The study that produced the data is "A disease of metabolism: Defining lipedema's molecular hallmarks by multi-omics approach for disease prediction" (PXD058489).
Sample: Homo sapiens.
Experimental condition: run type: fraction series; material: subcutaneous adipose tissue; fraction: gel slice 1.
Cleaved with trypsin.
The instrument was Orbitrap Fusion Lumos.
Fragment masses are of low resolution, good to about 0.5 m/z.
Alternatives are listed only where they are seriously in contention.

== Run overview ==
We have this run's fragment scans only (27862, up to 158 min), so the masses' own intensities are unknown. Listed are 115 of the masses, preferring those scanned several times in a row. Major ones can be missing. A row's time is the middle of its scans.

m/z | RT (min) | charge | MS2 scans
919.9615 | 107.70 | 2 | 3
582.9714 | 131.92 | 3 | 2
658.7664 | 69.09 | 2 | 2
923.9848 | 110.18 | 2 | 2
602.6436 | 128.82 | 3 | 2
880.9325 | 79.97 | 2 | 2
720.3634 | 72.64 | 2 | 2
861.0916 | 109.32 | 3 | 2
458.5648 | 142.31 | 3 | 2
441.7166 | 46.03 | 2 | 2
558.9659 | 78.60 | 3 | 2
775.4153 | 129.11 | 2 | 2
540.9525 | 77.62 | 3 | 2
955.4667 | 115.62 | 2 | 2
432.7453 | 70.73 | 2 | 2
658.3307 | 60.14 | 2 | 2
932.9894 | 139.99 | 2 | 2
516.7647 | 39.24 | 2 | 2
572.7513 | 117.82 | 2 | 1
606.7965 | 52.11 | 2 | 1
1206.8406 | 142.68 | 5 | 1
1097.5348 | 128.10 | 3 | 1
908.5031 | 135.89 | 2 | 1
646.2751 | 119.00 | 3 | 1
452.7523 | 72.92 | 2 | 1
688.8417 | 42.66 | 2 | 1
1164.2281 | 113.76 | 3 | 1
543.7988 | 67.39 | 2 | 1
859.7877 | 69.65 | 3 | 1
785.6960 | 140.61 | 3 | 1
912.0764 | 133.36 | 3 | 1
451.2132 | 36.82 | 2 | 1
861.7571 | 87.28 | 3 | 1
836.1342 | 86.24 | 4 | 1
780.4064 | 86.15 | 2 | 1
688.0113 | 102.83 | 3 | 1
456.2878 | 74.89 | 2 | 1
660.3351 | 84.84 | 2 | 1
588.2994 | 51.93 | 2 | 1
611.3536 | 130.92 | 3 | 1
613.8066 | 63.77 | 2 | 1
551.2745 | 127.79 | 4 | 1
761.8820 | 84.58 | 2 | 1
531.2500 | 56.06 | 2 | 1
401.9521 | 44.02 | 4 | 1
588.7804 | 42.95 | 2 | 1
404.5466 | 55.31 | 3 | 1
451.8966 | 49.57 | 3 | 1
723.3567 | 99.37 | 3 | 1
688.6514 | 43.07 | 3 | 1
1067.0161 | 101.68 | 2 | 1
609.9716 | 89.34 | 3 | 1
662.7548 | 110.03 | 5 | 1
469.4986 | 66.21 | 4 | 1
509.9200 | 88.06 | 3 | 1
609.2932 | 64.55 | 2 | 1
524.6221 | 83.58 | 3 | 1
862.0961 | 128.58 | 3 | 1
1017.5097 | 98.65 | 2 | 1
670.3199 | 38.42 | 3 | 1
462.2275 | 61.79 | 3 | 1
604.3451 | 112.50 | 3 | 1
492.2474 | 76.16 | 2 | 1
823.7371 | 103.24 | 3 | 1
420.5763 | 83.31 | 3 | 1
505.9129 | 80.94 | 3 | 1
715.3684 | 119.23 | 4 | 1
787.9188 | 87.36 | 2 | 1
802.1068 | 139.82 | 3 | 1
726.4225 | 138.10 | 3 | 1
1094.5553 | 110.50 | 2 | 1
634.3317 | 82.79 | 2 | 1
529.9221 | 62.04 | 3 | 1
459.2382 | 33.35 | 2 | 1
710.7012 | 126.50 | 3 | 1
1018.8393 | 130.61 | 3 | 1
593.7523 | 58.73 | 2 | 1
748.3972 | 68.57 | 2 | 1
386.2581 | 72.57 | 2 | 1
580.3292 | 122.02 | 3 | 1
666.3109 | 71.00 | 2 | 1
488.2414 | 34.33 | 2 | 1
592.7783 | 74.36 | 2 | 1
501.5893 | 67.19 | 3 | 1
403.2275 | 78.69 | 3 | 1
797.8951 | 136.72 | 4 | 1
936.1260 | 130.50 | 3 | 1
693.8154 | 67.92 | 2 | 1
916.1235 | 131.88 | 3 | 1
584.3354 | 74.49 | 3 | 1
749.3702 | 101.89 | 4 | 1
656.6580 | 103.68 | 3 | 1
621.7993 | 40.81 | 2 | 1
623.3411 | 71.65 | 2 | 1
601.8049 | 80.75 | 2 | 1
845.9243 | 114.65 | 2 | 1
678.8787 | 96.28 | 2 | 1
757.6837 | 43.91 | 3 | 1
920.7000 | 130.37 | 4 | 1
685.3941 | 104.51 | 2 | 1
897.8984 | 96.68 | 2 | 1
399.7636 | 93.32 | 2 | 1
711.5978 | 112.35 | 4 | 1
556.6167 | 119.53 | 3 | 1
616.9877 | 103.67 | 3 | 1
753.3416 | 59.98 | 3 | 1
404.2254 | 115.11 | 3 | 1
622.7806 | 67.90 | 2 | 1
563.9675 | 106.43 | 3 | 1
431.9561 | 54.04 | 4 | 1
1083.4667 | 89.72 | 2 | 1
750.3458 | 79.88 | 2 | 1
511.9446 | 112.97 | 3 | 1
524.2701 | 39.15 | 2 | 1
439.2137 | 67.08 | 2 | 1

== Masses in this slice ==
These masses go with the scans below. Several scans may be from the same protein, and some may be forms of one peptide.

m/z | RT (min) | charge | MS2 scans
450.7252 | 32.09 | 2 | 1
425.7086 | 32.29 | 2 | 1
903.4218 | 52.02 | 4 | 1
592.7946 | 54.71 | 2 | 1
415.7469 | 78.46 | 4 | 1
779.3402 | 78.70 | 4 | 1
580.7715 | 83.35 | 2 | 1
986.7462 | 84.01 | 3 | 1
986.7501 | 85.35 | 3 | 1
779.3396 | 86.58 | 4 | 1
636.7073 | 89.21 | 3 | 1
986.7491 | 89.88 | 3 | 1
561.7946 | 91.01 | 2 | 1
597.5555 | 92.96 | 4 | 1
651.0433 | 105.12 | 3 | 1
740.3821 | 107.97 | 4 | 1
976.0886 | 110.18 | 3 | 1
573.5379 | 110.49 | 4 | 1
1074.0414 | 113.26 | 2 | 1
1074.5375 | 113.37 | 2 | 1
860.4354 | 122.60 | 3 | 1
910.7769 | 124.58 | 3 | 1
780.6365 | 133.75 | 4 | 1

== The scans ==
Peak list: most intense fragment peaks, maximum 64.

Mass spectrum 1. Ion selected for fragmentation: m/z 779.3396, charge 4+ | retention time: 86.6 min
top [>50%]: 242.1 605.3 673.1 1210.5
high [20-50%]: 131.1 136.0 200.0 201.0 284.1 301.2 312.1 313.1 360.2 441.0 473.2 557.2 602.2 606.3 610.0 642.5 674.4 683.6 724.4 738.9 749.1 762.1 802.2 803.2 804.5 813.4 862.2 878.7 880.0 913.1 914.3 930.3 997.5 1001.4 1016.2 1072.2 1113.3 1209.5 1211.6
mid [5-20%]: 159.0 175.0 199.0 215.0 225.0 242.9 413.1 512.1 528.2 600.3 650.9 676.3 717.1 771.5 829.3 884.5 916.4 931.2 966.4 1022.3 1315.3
Leading candidate: RKQDDADQDM[Oxidation]M[Oxidation]MAGMASQAAQEAEINAR
Posterior probability: 0.75
Other contenders: RKQDDADQDM[Oxidation]MM[Oxidation]AGMASQAAQEAEINAR 0.15; RKQDDADQDMM[Oxidation]M[Oxidation]AGMASQAAQEAEINAR 0.05
The doubt is over which residue is modified.
From: Laminin subunit gamma-1 (LAMC1, P11047)
Peaks accounted for, taking the likeliest candidate:
  175.0 y1
  360.2 y3
  413.1 b3
  473.2 y4
  528.2 b4
  602.2 y5
  610.0 b16 3+ or b10 2+
  673.1 y6
  683.6 b11 2+
  749.1 b12 2+
  802.2 y7
  813.4 b14 2+
  829.3 b7
  878.7 b15 2+
  914.3 b16 2+
  930.3 y8
  931.2 y8 13C
  1001.4 y9
  1022.3 y19 2+ or b18 2+
  1072.2 b9

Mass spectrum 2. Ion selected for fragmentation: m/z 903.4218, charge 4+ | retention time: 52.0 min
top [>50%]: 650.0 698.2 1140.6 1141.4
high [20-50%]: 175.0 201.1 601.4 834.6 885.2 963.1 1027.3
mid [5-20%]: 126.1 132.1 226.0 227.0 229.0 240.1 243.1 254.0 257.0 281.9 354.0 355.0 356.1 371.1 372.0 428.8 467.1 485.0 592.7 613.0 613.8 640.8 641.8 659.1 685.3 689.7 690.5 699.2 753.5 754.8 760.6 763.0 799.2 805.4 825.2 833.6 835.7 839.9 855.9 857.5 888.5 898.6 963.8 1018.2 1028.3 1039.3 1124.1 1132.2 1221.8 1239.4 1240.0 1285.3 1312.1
Leading candidate: EVAENQQNQSSDPEEEKGSQPPPAAESQSSLRR as its M+1 isotope
Posterior probability: 0.85
Other contenders: none
From: Band 4.1-like protein 2 (EPB41L2, O43491)
Peaks accounted for:
  175.0 y1
  201.1 a2
  229.0 b2
  601.4 y11 2+
  650.0 y12 2+
  698.2 y13 2+
  799.2 b7 or y22 3+
  834.6 y16 2+
  963.1 y18 2+
  1027.3 y19 2+
  1140.6 y21 2+
  1285.3 y24 2+

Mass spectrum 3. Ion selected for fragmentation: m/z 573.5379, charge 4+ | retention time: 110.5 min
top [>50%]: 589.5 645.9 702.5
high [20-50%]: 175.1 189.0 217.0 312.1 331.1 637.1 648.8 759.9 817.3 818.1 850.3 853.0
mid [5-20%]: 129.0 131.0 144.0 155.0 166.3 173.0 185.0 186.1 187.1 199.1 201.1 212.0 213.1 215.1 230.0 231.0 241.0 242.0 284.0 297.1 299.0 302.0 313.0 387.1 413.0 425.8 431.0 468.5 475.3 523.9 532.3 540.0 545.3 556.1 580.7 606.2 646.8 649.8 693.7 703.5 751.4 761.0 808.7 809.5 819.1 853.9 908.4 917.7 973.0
Leading candidate: DTLQEAN[Deamidated]DILNNLKDFDRR
Posterior probability: 0.85
Other contenders: none
From: Laminin subunit gamma-1 (LAMC1, P11047)
Peaks accounted for:
  175.1 y1
  189.0 a2
  199.1 b2-H2O
  217.0 b2
  302.0 a3
  312.1 b3-H2O
  331.1 y2
  532.3 y8 2+
  589.5 y9 2+
  645.9 y10 2+
  702.5 y11 2+
  759.9 y12 2+
  817.3 y13 2+
  850.3 b15 2+
  853.0 y14 2+
  917.7 y15 2+

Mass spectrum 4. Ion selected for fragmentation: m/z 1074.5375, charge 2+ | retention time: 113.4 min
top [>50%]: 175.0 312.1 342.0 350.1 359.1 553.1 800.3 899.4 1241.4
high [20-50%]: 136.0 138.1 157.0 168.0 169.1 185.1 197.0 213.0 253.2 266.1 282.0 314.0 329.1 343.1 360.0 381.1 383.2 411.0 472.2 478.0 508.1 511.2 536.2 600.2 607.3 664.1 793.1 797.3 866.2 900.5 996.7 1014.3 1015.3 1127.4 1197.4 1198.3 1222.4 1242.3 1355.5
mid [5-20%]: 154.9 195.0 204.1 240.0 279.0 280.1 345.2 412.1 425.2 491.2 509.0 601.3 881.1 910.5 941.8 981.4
Leading candidate: DAPDHQELN[Deamidated]LDVSLQLPSR
Posterior probability: 0.80
Other contenders: DAPDHQELNLDVSLQLPSR as its M+1 isotope 0.15
Either deamidation, or the instrument picked a heavier isotope.
From: Complement C3 (C3, P01024)
Peaks accounted for, taking the likeliest candidate:
  157.0 y1-H2O
  175.0 y1
  266.1 b3-H2O
  359.1 y3
  360.0 y3 13C
  381.1 b4-H2O
  472.2 y4
  508.1 y9 2+ or a5
  511.2 b9 2+
  536.2 b5
  600.2 y5
  664.1 b6
  793.1 b7
  800.3 y7
  899.4 y8
  900.5 y8 13C
  981.4 y17 2+
  1014.3 y9
  1015.3 y9 13C
  1127.4 y10
  1355.5 y12

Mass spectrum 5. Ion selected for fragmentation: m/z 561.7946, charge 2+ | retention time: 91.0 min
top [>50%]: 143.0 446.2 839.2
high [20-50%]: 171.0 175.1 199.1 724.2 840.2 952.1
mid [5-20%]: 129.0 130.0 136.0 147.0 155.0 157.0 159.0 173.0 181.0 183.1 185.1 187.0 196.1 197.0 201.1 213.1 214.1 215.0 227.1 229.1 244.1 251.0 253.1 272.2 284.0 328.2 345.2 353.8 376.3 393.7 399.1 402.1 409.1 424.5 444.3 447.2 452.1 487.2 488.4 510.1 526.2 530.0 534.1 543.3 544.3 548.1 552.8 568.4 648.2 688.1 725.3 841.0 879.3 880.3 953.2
Leading candidate: GLIDYDTGIR
Posterior probability: 0.99
Other contenders: none
From: Dystonin (DST, Q03001)
Peaks accounted for:
  136.0 imm Y
  143.0 a2
  157.0 y1-H2O
  171.0 b2
  175.1 y1
  272.2 y5-H2O 2+
  284.0 b3
  345.2 y3
  399.1 b4
  446.2 y4
  447.2 y4 13C
  552.8 parent-H2O 2+
  724.2 y6
  725.3 y6 13C
  839.2 y7
  840.2 y7 13C
  952.1 y8
  953.2 y8 13C

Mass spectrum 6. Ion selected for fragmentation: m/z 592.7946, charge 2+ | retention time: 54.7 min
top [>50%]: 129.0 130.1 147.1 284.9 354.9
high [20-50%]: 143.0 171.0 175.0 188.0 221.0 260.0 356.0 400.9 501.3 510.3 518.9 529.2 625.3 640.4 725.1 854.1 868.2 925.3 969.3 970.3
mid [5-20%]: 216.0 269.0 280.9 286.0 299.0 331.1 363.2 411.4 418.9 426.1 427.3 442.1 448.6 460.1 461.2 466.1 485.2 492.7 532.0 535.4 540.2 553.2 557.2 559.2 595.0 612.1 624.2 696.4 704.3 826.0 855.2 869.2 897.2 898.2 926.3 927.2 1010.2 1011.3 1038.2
Leading candidate: EEHLSEEAIK
Posterior probability: 0.95
Other contenders: none
From: Aftiphilin (AFTPH, Q6ULP2)
Peaks accounted for:
  129.0 y1-H2O
  147.1 y1
  260.0 y2
  331.1 y3
  460.1 y4
  725.1 b6
  897.2 a8
  925.3 b8

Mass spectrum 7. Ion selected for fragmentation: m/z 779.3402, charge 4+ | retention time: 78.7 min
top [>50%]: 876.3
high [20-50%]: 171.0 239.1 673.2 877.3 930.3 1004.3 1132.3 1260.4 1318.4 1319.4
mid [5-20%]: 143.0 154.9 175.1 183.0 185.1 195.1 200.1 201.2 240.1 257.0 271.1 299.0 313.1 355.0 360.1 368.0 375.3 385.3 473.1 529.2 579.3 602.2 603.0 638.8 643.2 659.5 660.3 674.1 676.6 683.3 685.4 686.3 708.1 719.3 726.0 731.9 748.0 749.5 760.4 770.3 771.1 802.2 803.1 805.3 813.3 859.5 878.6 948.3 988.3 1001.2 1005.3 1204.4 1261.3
Leading candidate: RKQDDADQDM[Oxidation]M[Oxidation]MAGMASQAAQEAEINAR
Posterior probability: 0.50
Other contenders: RKQDDADQDM[Oxidation]MM[Oxidation]AGMASQAAQEAEINAR 0.25; RKQDDADQDMM[Oxidation]M[Oxidation]AGMASQAAQEAEINAR 0.10
The doubt is over which residue is modified.
From: Laminin subunit gamma-1 (LAMC1, P11047)
Peaks accounted for, taking the likeliest candidate:
  143.0 b2 2+
  175.1 y1
  257.0 a2
  360.1 y3
  473.1 y4
  602.2 y5
  643.2 b5
  673.2 y6
  674.1 y6 13C
  802.2 y7
  803.1 y7 13C
  813.3 b14 2+
  878.6 b15 2+
  930.3 y8
  948.3 y18 2+
  1001.2 y9

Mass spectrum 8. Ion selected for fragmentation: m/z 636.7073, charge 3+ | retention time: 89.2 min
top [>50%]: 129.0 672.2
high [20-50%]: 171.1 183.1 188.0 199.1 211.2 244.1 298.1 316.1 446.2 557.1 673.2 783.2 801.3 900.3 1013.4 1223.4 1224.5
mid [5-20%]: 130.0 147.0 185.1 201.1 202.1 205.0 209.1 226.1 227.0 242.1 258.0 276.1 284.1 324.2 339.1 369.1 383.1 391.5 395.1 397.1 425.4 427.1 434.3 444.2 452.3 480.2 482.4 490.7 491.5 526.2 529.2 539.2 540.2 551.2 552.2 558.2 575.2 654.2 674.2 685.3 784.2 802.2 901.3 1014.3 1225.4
Leading candidate: KDTVIKPLLVEPEGLEK
Posterior probability: 0.99
Other contenders: none
From: Alpha-2-macroglobulin (A2M, P01023)
Peaks accounted for:
  129.0 y1-H2O
  147.0 y1
  244.1 b2
  258.0 y2-H2O
  276.1 y2
  391.5 b7 2+
  427.1 b4-NH3
  444.2 b4
  446.2 y4
  529.2 a5
  540.2 b5-NH3
  557.1 b5
  558.2 b5 13C
  575.2 y5
  654.2 y6-H2O
  672.2 y6
  673.2 y6 13C
  685.3 b6
  783.2 y7-H2O
  801.3 y7
  802.2 y7 13C
  900.3 y8
  901.3 y8 13C
  1013.4 y9
  1014.3 y9 13C
  1223.4 y11
  1224.5 y11 13C

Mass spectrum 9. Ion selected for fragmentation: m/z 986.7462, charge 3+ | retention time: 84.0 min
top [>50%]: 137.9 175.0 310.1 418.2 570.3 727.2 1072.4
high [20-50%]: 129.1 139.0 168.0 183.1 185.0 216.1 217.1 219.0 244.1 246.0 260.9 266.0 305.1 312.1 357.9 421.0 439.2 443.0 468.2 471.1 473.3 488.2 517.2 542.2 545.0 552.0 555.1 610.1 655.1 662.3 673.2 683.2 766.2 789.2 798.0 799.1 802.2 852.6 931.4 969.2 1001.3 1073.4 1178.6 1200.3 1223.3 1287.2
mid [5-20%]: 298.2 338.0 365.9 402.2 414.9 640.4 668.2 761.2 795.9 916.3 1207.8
Leading candidate: KQDDADQDMMM[Oxidation]AGM[Oxidation]ASQAAQEAEINAR
Posterior probability: 0.50
Other contenders: KQDDADQDMM[Oxidation]MAGM[Oxidation]ASQAAQEAEINAR 0.20; KQDDADQDM[Oxidation]MMAGM[Oxidation]ASQAAQEAEINAR 0.15; KQDDADQDM[Oxidation]M[Oxidation]MAGMASQAAQEAEINAR 0.05
The doubt is over which residue is modified.
From: Laminin subunit gamma-1 (LAMC1, P11047)
Peaks accounted for, taking the likeliest candidate:
  129.1 b2 2+
  175.0 y1
  244.1 b4 2+
  246.0 y2
  473.3 y4
  673.2 y6 or b6
  727.2 b13 2+
  802.2 y7
  916.3 b8
  1001.3 y9
  1072.4 y10
  1073.4 y10 13C
  1178.6 b22 2+ or b10
  1200.3 y11

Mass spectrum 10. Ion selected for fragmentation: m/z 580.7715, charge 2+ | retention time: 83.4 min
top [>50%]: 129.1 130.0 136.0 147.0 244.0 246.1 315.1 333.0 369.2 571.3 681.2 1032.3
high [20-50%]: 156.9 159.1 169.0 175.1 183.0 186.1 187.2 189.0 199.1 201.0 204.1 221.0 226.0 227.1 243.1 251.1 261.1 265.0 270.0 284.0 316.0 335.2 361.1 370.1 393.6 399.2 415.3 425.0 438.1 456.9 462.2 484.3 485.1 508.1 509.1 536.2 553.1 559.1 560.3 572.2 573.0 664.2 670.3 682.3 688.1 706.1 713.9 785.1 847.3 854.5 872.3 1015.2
Leading candidate: unassigned

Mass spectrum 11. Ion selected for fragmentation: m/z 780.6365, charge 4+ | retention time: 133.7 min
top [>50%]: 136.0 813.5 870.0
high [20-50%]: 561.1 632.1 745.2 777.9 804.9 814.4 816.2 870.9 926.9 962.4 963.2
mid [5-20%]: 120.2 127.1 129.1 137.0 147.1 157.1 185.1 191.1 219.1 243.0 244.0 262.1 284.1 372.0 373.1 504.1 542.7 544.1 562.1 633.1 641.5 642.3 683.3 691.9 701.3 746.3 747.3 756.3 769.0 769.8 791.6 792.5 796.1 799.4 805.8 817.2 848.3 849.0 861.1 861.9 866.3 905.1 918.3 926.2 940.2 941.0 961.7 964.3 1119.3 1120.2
Leading candidate: TAQEGDHGSHVYTK[Carbamyl]ALLAYAFALAGNQDK
Posterior probability: 0.85
Other contenders: none
From: Alpha-2-macroglobulin (A2M, P01023)
Peaks accounted for:
  129.1 y1-H2O
  136.0 imm Y
  147.1 y1
  262.1 y2
  372.0 y3-H2O
  373.1 y7 2+ or y3-NH3
  504.1 y4
  542.7 b15 3+
  544.1 y5-NH3
  561.1 y5
  562.1 y5 13C
  632.1 y6
  633.1 y6 13C
  745.2 y7
  746.3 y7 13C
  777.9 b14 2+
  796.1 b8
  813.5 b15 2+
  816.2 y8
  817.2 y8 13C
  866.3 b9-NH3
  870.0 b16 2+
  926.9 b17 2+
  962.4 b18 2+
  963.2 y9
  964.3 y9 13C
  1119.3 b11 or y20 2+

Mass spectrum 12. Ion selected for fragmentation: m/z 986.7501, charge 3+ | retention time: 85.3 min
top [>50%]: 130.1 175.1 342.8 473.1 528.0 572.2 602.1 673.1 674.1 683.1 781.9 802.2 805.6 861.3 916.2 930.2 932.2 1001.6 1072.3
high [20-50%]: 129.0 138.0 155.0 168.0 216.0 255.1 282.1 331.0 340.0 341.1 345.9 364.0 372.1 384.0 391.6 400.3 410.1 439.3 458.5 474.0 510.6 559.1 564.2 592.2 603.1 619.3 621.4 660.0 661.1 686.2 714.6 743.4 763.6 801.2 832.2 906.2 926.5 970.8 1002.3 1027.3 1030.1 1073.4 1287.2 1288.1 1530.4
Leading candidate: KQDDADQDMM[Oxidation]MAGM[Oxidation]ASQAAQEAEINAR
Posterior probability: 0.25
Other contenders: KQDDADQDMMM[Oxidation]AGM[Oxidation]ASQAAQEAEINAR 0.25; KQDDADQDM[Oxidation]MMAGM[Oxidation]ASQAAQEAEINAR 0.20; KQDDADQDMM[Oxidation]M[Oxidation]AGMASQAAQEAEINAR 0.10
The doubt is over which residue is modified.
From: Laminin subunit gamma-1 (LAMC1, P11047)
Peaks accounted for, taking the likeliest candidate:
  129.0 b2 2+
  175.1 y1
  372.1 b3
  458.5 b8 2+
  473.1 y4
  602.1 y5
  603.1 y5 13C
  673.1 y6 or b6
  781.9 y15 2+
  801.2 b7
  802.2 y7
  916.2 b8
  930.2 y8
  1001.6 y9
  1072.3 y10
  1073.4 y10 13C
  1287.2 y12
  1288.1 y12 13C

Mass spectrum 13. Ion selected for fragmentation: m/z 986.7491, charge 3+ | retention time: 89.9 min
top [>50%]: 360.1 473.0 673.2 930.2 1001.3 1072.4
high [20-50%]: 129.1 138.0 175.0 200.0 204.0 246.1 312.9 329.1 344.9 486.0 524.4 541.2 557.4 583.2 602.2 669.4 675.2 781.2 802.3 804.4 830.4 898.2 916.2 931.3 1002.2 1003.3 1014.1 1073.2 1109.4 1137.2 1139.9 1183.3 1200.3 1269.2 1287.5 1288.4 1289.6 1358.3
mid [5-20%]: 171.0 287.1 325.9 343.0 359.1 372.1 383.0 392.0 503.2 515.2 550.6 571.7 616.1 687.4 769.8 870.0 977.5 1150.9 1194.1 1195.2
Leading candidate: KQDDADQDMM[Oxidation]MAGM[Oxidation]ASQAAQEAEINAR
Posterior probability: 0.25
Other contenders: KQDDADQDMM[Oxidation]M[Oxidation]AGMASQAAQEAEINAR 0.20; KQDDADQDM[Oxidation]MMAGM[Oxidation]ASQAAQEAEINAR 0.15; KQDDADQDMMM[Oxidation]AGM[Oxidation]ASQAAQEAEINAR 0.15
The doubt is over which residue is modified.
From: Laminin subunit gamma-1 (LAMC1, P11047), if the peptide is right
Peaks accounted for, taking the likeliest candidate:
  129.1 b2 2+
  175.0 y1
  246.1 y2
  343.0 y3-NH3
  360.1 y3
  372.1 b3
  473.0 y4
  524.4 b9 2+
  602.2 y5
  673.2 y6 or b6
  802.3 y7
  898.2 b8-H2O
  916.2 b8
  930.2 y8
  931.3 y8 13C
  1001.3 y9
  1002.2 y9 13C
  1072.4 y10
  1073.2 y10 13C
  1194.1 b10
  1200.3 y11
  1287.5 y12
  1358.3 y13

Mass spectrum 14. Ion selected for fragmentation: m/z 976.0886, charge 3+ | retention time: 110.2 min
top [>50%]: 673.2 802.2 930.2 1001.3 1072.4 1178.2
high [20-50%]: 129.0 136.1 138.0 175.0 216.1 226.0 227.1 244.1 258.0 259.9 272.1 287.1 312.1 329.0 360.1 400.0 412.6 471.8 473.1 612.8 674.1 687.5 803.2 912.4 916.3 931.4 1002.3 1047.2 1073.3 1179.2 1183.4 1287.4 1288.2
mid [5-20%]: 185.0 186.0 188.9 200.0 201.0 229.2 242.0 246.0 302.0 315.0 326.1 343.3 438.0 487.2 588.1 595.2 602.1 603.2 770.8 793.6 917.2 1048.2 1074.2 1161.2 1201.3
Leading candidate: KQDDADQDMMMAGMASQAAQEAEINAR
Posterior probability: 0.99
Other contenders: none
From: Laminin subunit gamma-1 (LAMC1, P11047)
Peaks accounted for:
  129.0 b2 2+
  175.0 y1
  244.1 b4 2+
  246.0 y2
  360.1 y3
  473.1 y4
  602.1 y5
  673.2 y6 or b6
  802.2 y7
  803.2 y7 13C
  916.3 b8
  917.2 b8 13C
  930.2 y8
  1001.3 y9
  1002.3 y9 13C
  1047.2 b9
  1048.2 b9 13C
  1072.4 y10
  1073.3 y10 13C
  1161.2 b10-NH3
  1178.2 b10
  1179.2 b10 13C
  1183.4 y11-NH3
  1287.4 y12
  1288.2 y12 13C

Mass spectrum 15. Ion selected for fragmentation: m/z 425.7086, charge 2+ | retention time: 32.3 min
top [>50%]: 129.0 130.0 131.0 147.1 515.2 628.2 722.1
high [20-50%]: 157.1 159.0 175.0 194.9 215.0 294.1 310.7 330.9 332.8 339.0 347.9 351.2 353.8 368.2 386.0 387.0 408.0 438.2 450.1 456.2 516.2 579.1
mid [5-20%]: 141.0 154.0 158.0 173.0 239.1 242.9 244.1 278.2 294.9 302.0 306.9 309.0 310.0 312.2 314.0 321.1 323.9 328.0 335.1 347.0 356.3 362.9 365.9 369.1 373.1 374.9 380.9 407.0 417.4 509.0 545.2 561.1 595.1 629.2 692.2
Leading candidate: QGGVASGM[Oxidation]K
Posterior probability: 0.90
Other contenders: none
From: Advillin (AVIL, O75366)
Peaks accounted for:
  129.0 y1-H2O
  147.1 y1
  215.0 a3
  242.9 b3
  294.1 y2
  351.2 y3
  438.2 y4
  722.1 y8

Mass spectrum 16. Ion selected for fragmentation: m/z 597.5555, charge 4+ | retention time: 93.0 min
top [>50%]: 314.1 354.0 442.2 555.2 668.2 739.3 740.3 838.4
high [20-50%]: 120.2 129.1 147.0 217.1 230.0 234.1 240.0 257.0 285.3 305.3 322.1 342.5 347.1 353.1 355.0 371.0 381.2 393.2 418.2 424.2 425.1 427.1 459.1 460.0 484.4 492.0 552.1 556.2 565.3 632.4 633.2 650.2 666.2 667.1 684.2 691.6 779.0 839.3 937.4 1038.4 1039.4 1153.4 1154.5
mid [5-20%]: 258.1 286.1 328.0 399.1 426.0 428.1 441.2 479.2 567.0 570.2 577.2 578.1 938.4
Leading candidate: QQNAQGGFSSTQDTVVALHALSK
Posterior probability: 0.99
Other contenders: none
From: Alpha-2-macroglobulin (A2M, P01023)
Peaks accounted for:
  129.1 y1-H2O or b2 2+
  147.0 y1
  217.1 y2-NH3
  234.1 y2
  257.0 b2
  347.1 y3
  353.1 b3-H2O
  371.0 b3
  418.2 y4
  442.2 b4
  552.1 b5-H2O
  555.2 y5
  570.2 b5
  577.2 y11 2+
  650.2 y6-H2O
  666.2 b13-H2O 2+ or b7-H2O
  668.2 y6
  684.2 b7
  691.6 y13 2+
  739.3 y7
  740.3 y7 13C
  779.0 y15 2+
  838.4 y8
  839.3 y8 13C
  937.4 y9
  938.4 y9 13C
  1038.4 y10
  1153.4 y11
  1154.5 y11 13C

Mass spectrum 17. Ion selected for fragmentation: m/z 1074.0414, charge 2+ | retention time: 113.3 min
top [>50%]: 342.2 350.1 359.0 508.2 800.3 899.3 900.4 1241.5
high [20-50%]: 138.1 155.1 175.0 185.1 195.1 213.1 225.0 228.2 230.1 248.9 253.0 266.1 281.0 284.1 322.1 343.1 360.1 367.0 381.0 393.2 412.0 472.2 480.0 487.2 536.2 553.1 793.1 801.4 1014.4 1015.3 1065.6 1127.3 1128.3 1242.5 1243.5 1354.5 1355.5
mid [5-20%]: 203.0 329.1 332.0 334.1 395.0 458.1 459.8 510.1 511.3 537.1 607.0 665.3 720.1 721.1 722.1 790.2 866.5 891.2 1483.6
Leading candidate: DAPDHQELNLDVSLQLPSR
Posterior probability: 0.98
Other contenders: none
From: Complement C3 (C3, P01024)
Peaks accounted for:
  175.0 y1
  266.1 b3-H2O
  284.1 b3
  359.0 y3
  360.1 y3 13C
  381.0 b4-H2O
  472.2 y4
  508.2 y9 2+ or a5
  536.2 b5
  793.1 b7
  800.3 y7
  801.4 y7 13C
  899.3 y8
  900.4 y8 13C
  1014.4 y9
  1127.3 y10
  1241.5 y11
  1242.5 y11 13C
  1354.5 y12
  1355.5 y12 13C
  1483.6 y13

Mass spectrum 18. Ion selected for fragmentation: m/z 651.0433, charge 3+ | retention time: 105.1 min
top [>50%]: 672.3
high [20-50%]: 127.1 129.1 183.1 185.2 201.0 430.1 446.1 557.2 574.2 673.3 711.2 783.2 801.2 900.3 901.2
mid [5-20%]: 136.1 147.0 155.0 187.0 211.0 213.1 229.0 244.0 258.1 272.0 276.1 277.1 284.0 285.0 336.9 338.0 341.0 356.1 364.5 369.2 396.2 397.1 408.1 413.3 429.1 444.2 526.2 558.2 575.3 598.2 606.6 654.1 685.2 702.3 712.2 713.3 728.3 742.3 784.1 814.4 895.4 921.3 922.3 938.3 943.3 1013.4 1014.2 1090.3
Relative to scan 8, the neutral mass is about 43.01 Da heavier. Shared peaks include that scan's b5, y1, y2, y4, y6, y7, y8 and y9. Moved by the same mass, divided by the ion's charge: that scan's b6 to 728.3, b7 2+ to 413.3.
Leading candidate: KDTVIK[Carbamyl]PLLVEPEGLEK
Posterior probability: 0.90
Other contenders: none
From: Alpha-2-macroglobulin (A2M, P01023)
Peaks accounted for:
  147.0 y1
  244.0 b2
  276.1 y2
  413.3 b7 2+
  429.1 y4-NH3
  444.2 b4
  446.1 y4
  526.2 b9 2+
  557.2 b5
  558.2 b5 13C
  672.3 y6
  673.3 y6 13C
  728.3 b6
  801.2 y7
  900.3 y8
  901.2 y8 13C
  1013.4 y9
  1014.2 y9 13C

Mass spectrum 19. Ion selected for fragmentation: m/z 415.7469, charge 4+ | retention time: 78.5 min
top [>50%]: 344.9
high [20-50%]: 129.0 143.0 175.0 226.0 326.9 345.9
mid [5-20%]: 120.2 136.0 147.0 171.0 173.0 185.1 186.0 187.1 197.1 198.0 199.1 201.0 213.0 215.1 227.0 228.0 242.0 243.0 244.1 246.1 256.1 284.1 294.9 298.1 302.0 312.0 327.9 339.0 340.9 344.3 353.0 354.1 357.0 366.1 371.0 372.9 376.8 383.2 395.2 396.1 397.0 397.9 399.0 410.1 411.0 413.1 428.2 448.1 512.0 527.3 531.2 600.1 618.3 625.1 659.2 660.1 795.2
Leading candidate: KNQGVPQIAVLVTHR
Posterior probability: 0.99
Other contenders: none
From: Collagen alpha-6(VI) chain (COL6A6, A6NMZ7)
Peaks accounted for:
  175.0 y1
  226.0 b2-NH3
  243.0 b2
  294.9 y2-NH3
  312.0 y2
  371.0 b3
  376.8 b7 2+
  395.2 y3-H2O
  396.1 y3-NH3
  410.1 b4-H2O
  413.1 y3
  428.2 b4
  512.0 y4
  527.3 b5
  625.1 y5
  795.2 y7

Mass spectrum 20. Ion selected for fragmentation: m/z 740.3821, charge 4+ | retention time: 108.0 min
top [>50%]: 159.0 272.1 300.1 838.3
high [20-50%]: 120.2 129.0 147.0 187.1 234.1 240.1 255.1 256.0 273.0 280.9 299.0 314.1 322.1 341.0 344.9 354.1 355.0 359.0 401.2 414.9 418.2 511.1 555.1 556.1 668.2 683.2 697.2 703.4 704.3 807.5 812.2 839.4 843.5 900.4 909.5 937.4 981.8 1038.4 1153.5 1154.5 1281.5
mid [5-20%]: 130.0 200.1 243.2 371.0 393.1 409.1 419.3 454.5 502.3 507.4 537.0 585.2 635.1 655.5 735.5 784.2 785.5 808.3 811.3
Compared with scan 16, the neutral mass is about 571.31 Da heavier. Shared peaks include that scan's y2, y4, y5, y6, y8, y9, y10 and y11.
Leading candidate: WITK[Carbamyl]QQNAQGGFSSTQDTVVALHALSK
Posterior probability: 0.75
Other contenders: none
From: Alpha-2-macroglobulin (A2M, P01023), if the peptide is right
Peaks accounted for:
  129.0 y1-H2O
  147.0 y1
  159.0 imm W
  234.1 y2
  272.1 a2
  300.1 b2
  401.2 b3 or y4-NH3
  418.2 y4
  555.1 y5
  556.1 y5 13C
  668.2 y6
  683.2 b5-NH3
  735.5 y14 2+
  811.3 b6-NH3
  838.3 y8
  909.5 y18 2+
  937.4 y9
  1038.4 y10
  1153.5 y11
  1154.5 y11 13C
  1281.5 y12

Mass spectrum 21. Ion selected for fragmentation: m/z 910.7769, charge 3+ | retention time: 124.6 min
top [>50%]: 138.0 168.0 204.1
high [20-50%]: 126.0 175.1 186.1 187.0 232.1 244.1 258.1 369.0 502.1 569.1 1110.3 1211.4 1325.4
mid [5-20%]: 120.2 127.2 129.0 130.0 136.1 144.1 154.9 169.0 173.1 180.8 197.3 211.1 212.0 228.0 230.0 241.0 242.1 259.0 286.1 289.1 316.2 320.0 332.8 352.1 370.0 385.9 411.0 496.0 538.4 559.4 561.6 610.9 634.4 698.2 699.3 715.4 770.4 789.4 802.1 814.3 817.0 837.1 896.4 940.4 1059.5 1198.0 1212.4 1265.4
Leading candidate: EGAFDGAASVQELMLTGNQLETVHGR
Posterior probability: 0.90
Other contenders: none
From: Slit homolog 3 protein (SLIT3, O75094)
Peaks accounted for:
  175.1 y1
  187.0 b2
  230.0 a3
  232.1 y2
  258.1 b3
  352.1 y3-NH3
  369.0 y3
  502.1 b5-H2O
  569.1 y5
  698.2 y6
  896.4 b18 2+
  1110.3 y10
  1211.4 y11
  1212.4 y11 13C

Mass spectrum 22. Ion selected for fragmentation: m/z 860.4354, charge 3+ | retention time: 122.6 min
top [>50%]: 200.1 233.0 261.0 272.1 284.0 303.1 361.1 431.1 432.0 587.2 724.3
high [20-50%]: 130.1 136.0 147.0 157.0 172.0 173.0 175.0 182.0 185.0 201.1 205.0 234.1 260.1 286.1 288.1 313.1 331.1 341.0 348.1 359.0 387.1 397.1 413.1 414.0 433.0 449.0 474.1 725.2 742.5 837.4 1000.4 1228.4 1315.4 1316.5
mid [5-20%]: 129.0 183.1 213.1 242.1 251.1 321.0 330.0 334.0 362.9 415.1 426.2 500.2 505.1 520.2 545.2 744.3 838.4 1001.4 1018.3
Leading candidate: TMQALPYSTVGN[Deamidated]SNNYLHLSVLR
Posterior probability: 0.20
Other contenders: TMQALPYSTVGNSNN[Deamidated]YLHLSVLR 0.10; TMQALPYSTVGNSN[Deamidated]NYLHLSVLR 0.10
The doubt is over which residue is modified.
From: Complement C3 (C3, P01024), if the peptide is right
Peaks accounted for, taking the likeliest candidate:
  136.0 imm Y
  157.0 y1-H2O
  175.0 y1
  205.0 a2
  233.0 b2
  288.1 y2
  361.1 b3
  387.1 y3
  414.0 b4-H2O
  432.0 b4
  433.0 b4 13C
  474.1 y4
  545.2 b5
  587.2 y5
  724.3 y6
  725.2 y6 13C
  744.3 y13 2+
  837.4 y7
  1000.4 y8
  1001.4 y8 13C
  1018.3 y18 2+
  1228.4 y10

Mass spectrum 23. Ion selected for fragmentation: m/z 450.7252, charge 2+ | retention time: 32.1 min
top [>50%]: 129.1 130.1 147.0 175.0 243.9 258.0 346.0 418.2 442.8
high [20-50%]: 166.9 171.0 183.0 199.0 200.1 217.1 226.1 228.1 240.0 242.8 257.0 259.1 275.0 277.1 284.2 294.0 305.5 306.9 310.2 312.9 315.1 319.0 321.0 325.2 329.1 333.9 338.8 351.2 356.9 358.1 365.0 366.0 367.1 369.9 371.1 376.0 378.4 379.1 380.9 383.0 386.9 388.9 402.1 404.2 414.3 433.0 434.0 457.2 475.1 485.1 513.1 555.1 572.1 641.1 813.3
Leading candidate: EAQPEAGAK
Posterior probability: 0.99
Other contenders: none
From: Leukocyte receptor cluster member 9 (LENG9, Q96B70)
Peaks accounted for:
  147.0 y1
  183.0 b2-H2O
  200.1 y2-H2O
  257.0 y3-H2O
  275.0 y3
  329.1 b3
  346.0 y4
  475.1 y5
  555.1 b5
  572.1 y6

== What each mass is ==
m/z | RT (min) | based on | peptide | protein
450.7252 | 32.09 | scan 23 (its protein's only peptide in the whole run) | EAQPEAGAK | LENG9 (rests on one peptide)
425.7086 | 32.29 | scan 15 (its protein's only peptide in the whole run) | QGGVASGM[Oxidation]K | AVIL (rests on one peptide)
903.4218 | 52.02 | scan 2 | EVAENQQNQSSDPEEEKGSQPPPAAESQSSLRR as its M+1 isotope | EPB41L2
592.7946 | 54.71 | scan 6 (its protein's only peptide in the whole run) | EEHLSEEAIK | AFTPH (rests on one peptide)
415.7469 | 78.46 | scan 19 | KNQGVPQIAVLVTHR | COL6A6
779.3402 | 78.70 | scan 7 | RKQDDADQDM[Oxidation]M[Oxidation]MAGMASQAAQEAEINAR (site uncertain) | LAMC1
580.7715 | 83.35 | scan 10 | unlabelled | -
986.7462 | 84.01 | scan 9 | KQDDADQDMMM[Oxidation]AGM[Oxidation]ASQAAQEAEINAR (site uncertain) | LAMC1
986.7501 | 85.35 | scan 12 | KQDDADQDMM[Oxidation]MAGM[Oxidation]ASQAAQEAEINAR (site uncertain) | LAMC1
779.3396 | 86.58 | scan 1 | RKQDDADQDM[Oxidation]M[Oxidation]MAGMASQAAQEAEINAR (site uncertain) | LAMC1
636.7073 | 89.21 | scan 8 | KDTVIKPLLVEPEGLEK | A2M
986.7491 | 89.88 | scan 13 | KQDDADQDMM[Oxidation]MAGM[Oxidation]ASQAAQEAEINAR (only a guess) | LAMC1, if the peptide is right
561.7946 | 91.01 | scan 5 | GLIDYDTGIR | DST
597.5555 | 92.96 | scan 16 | QQNAQGGFSSTQDTVVALHALSK | A2M
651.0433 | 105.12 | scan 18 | KDTVIK[Carbamyl]PLLVEPEGLEK | A2M
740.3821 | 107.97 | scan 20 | WITK[Carbamyl]QQNAQGGFSSTQDTVVALHALSK (uncertain) | A2M, if the peptide is right
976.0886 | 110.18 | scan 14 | KQDDADQDMMMAGMASQAAQEAEINAR | LAMC1
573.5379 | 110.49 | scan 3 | DTLQEAN[Deamidated]DILNNLKDFDRR | LAMC1
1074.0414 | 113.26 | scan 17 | DAPDHQELNLDVSLQLPSR | C3
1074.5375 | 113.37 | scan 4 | DAPDHQELN[Deamidated]LDVSLQLPSR (uncertain) | C3
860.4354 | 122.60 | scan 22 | TMQALPYSTVGN[Deamidated]SNNYLHLSVLR (only a guess) | C3, if the peptide is right
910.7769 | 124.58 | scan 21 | EGAFDGAASVQELMLTGNQLETVHGR | SLIT3
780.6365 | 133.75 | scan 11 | TAQEGDHGSHVYTK[Carbamyl]ALLAYAFALAGNQDK | A2M

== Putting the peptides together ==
- Scans 1, 3, 7, 9, 12 and 14: 3 peptides of Laminin subunit gamma-1 (LAMC1, P11047). These scans cover residues 1358-1376 and 1477-1504 of its 1609 residues. Scan 13 may belong here too.
- Scans 8, 11, 16 and 18: 3 peptides of Alpha-2-macroglobulin (A2M, P01023). These scans cover residues 896-912, 1134-1162 and 1241-1263 of its 1474 residues. Scan 20 may belong here too.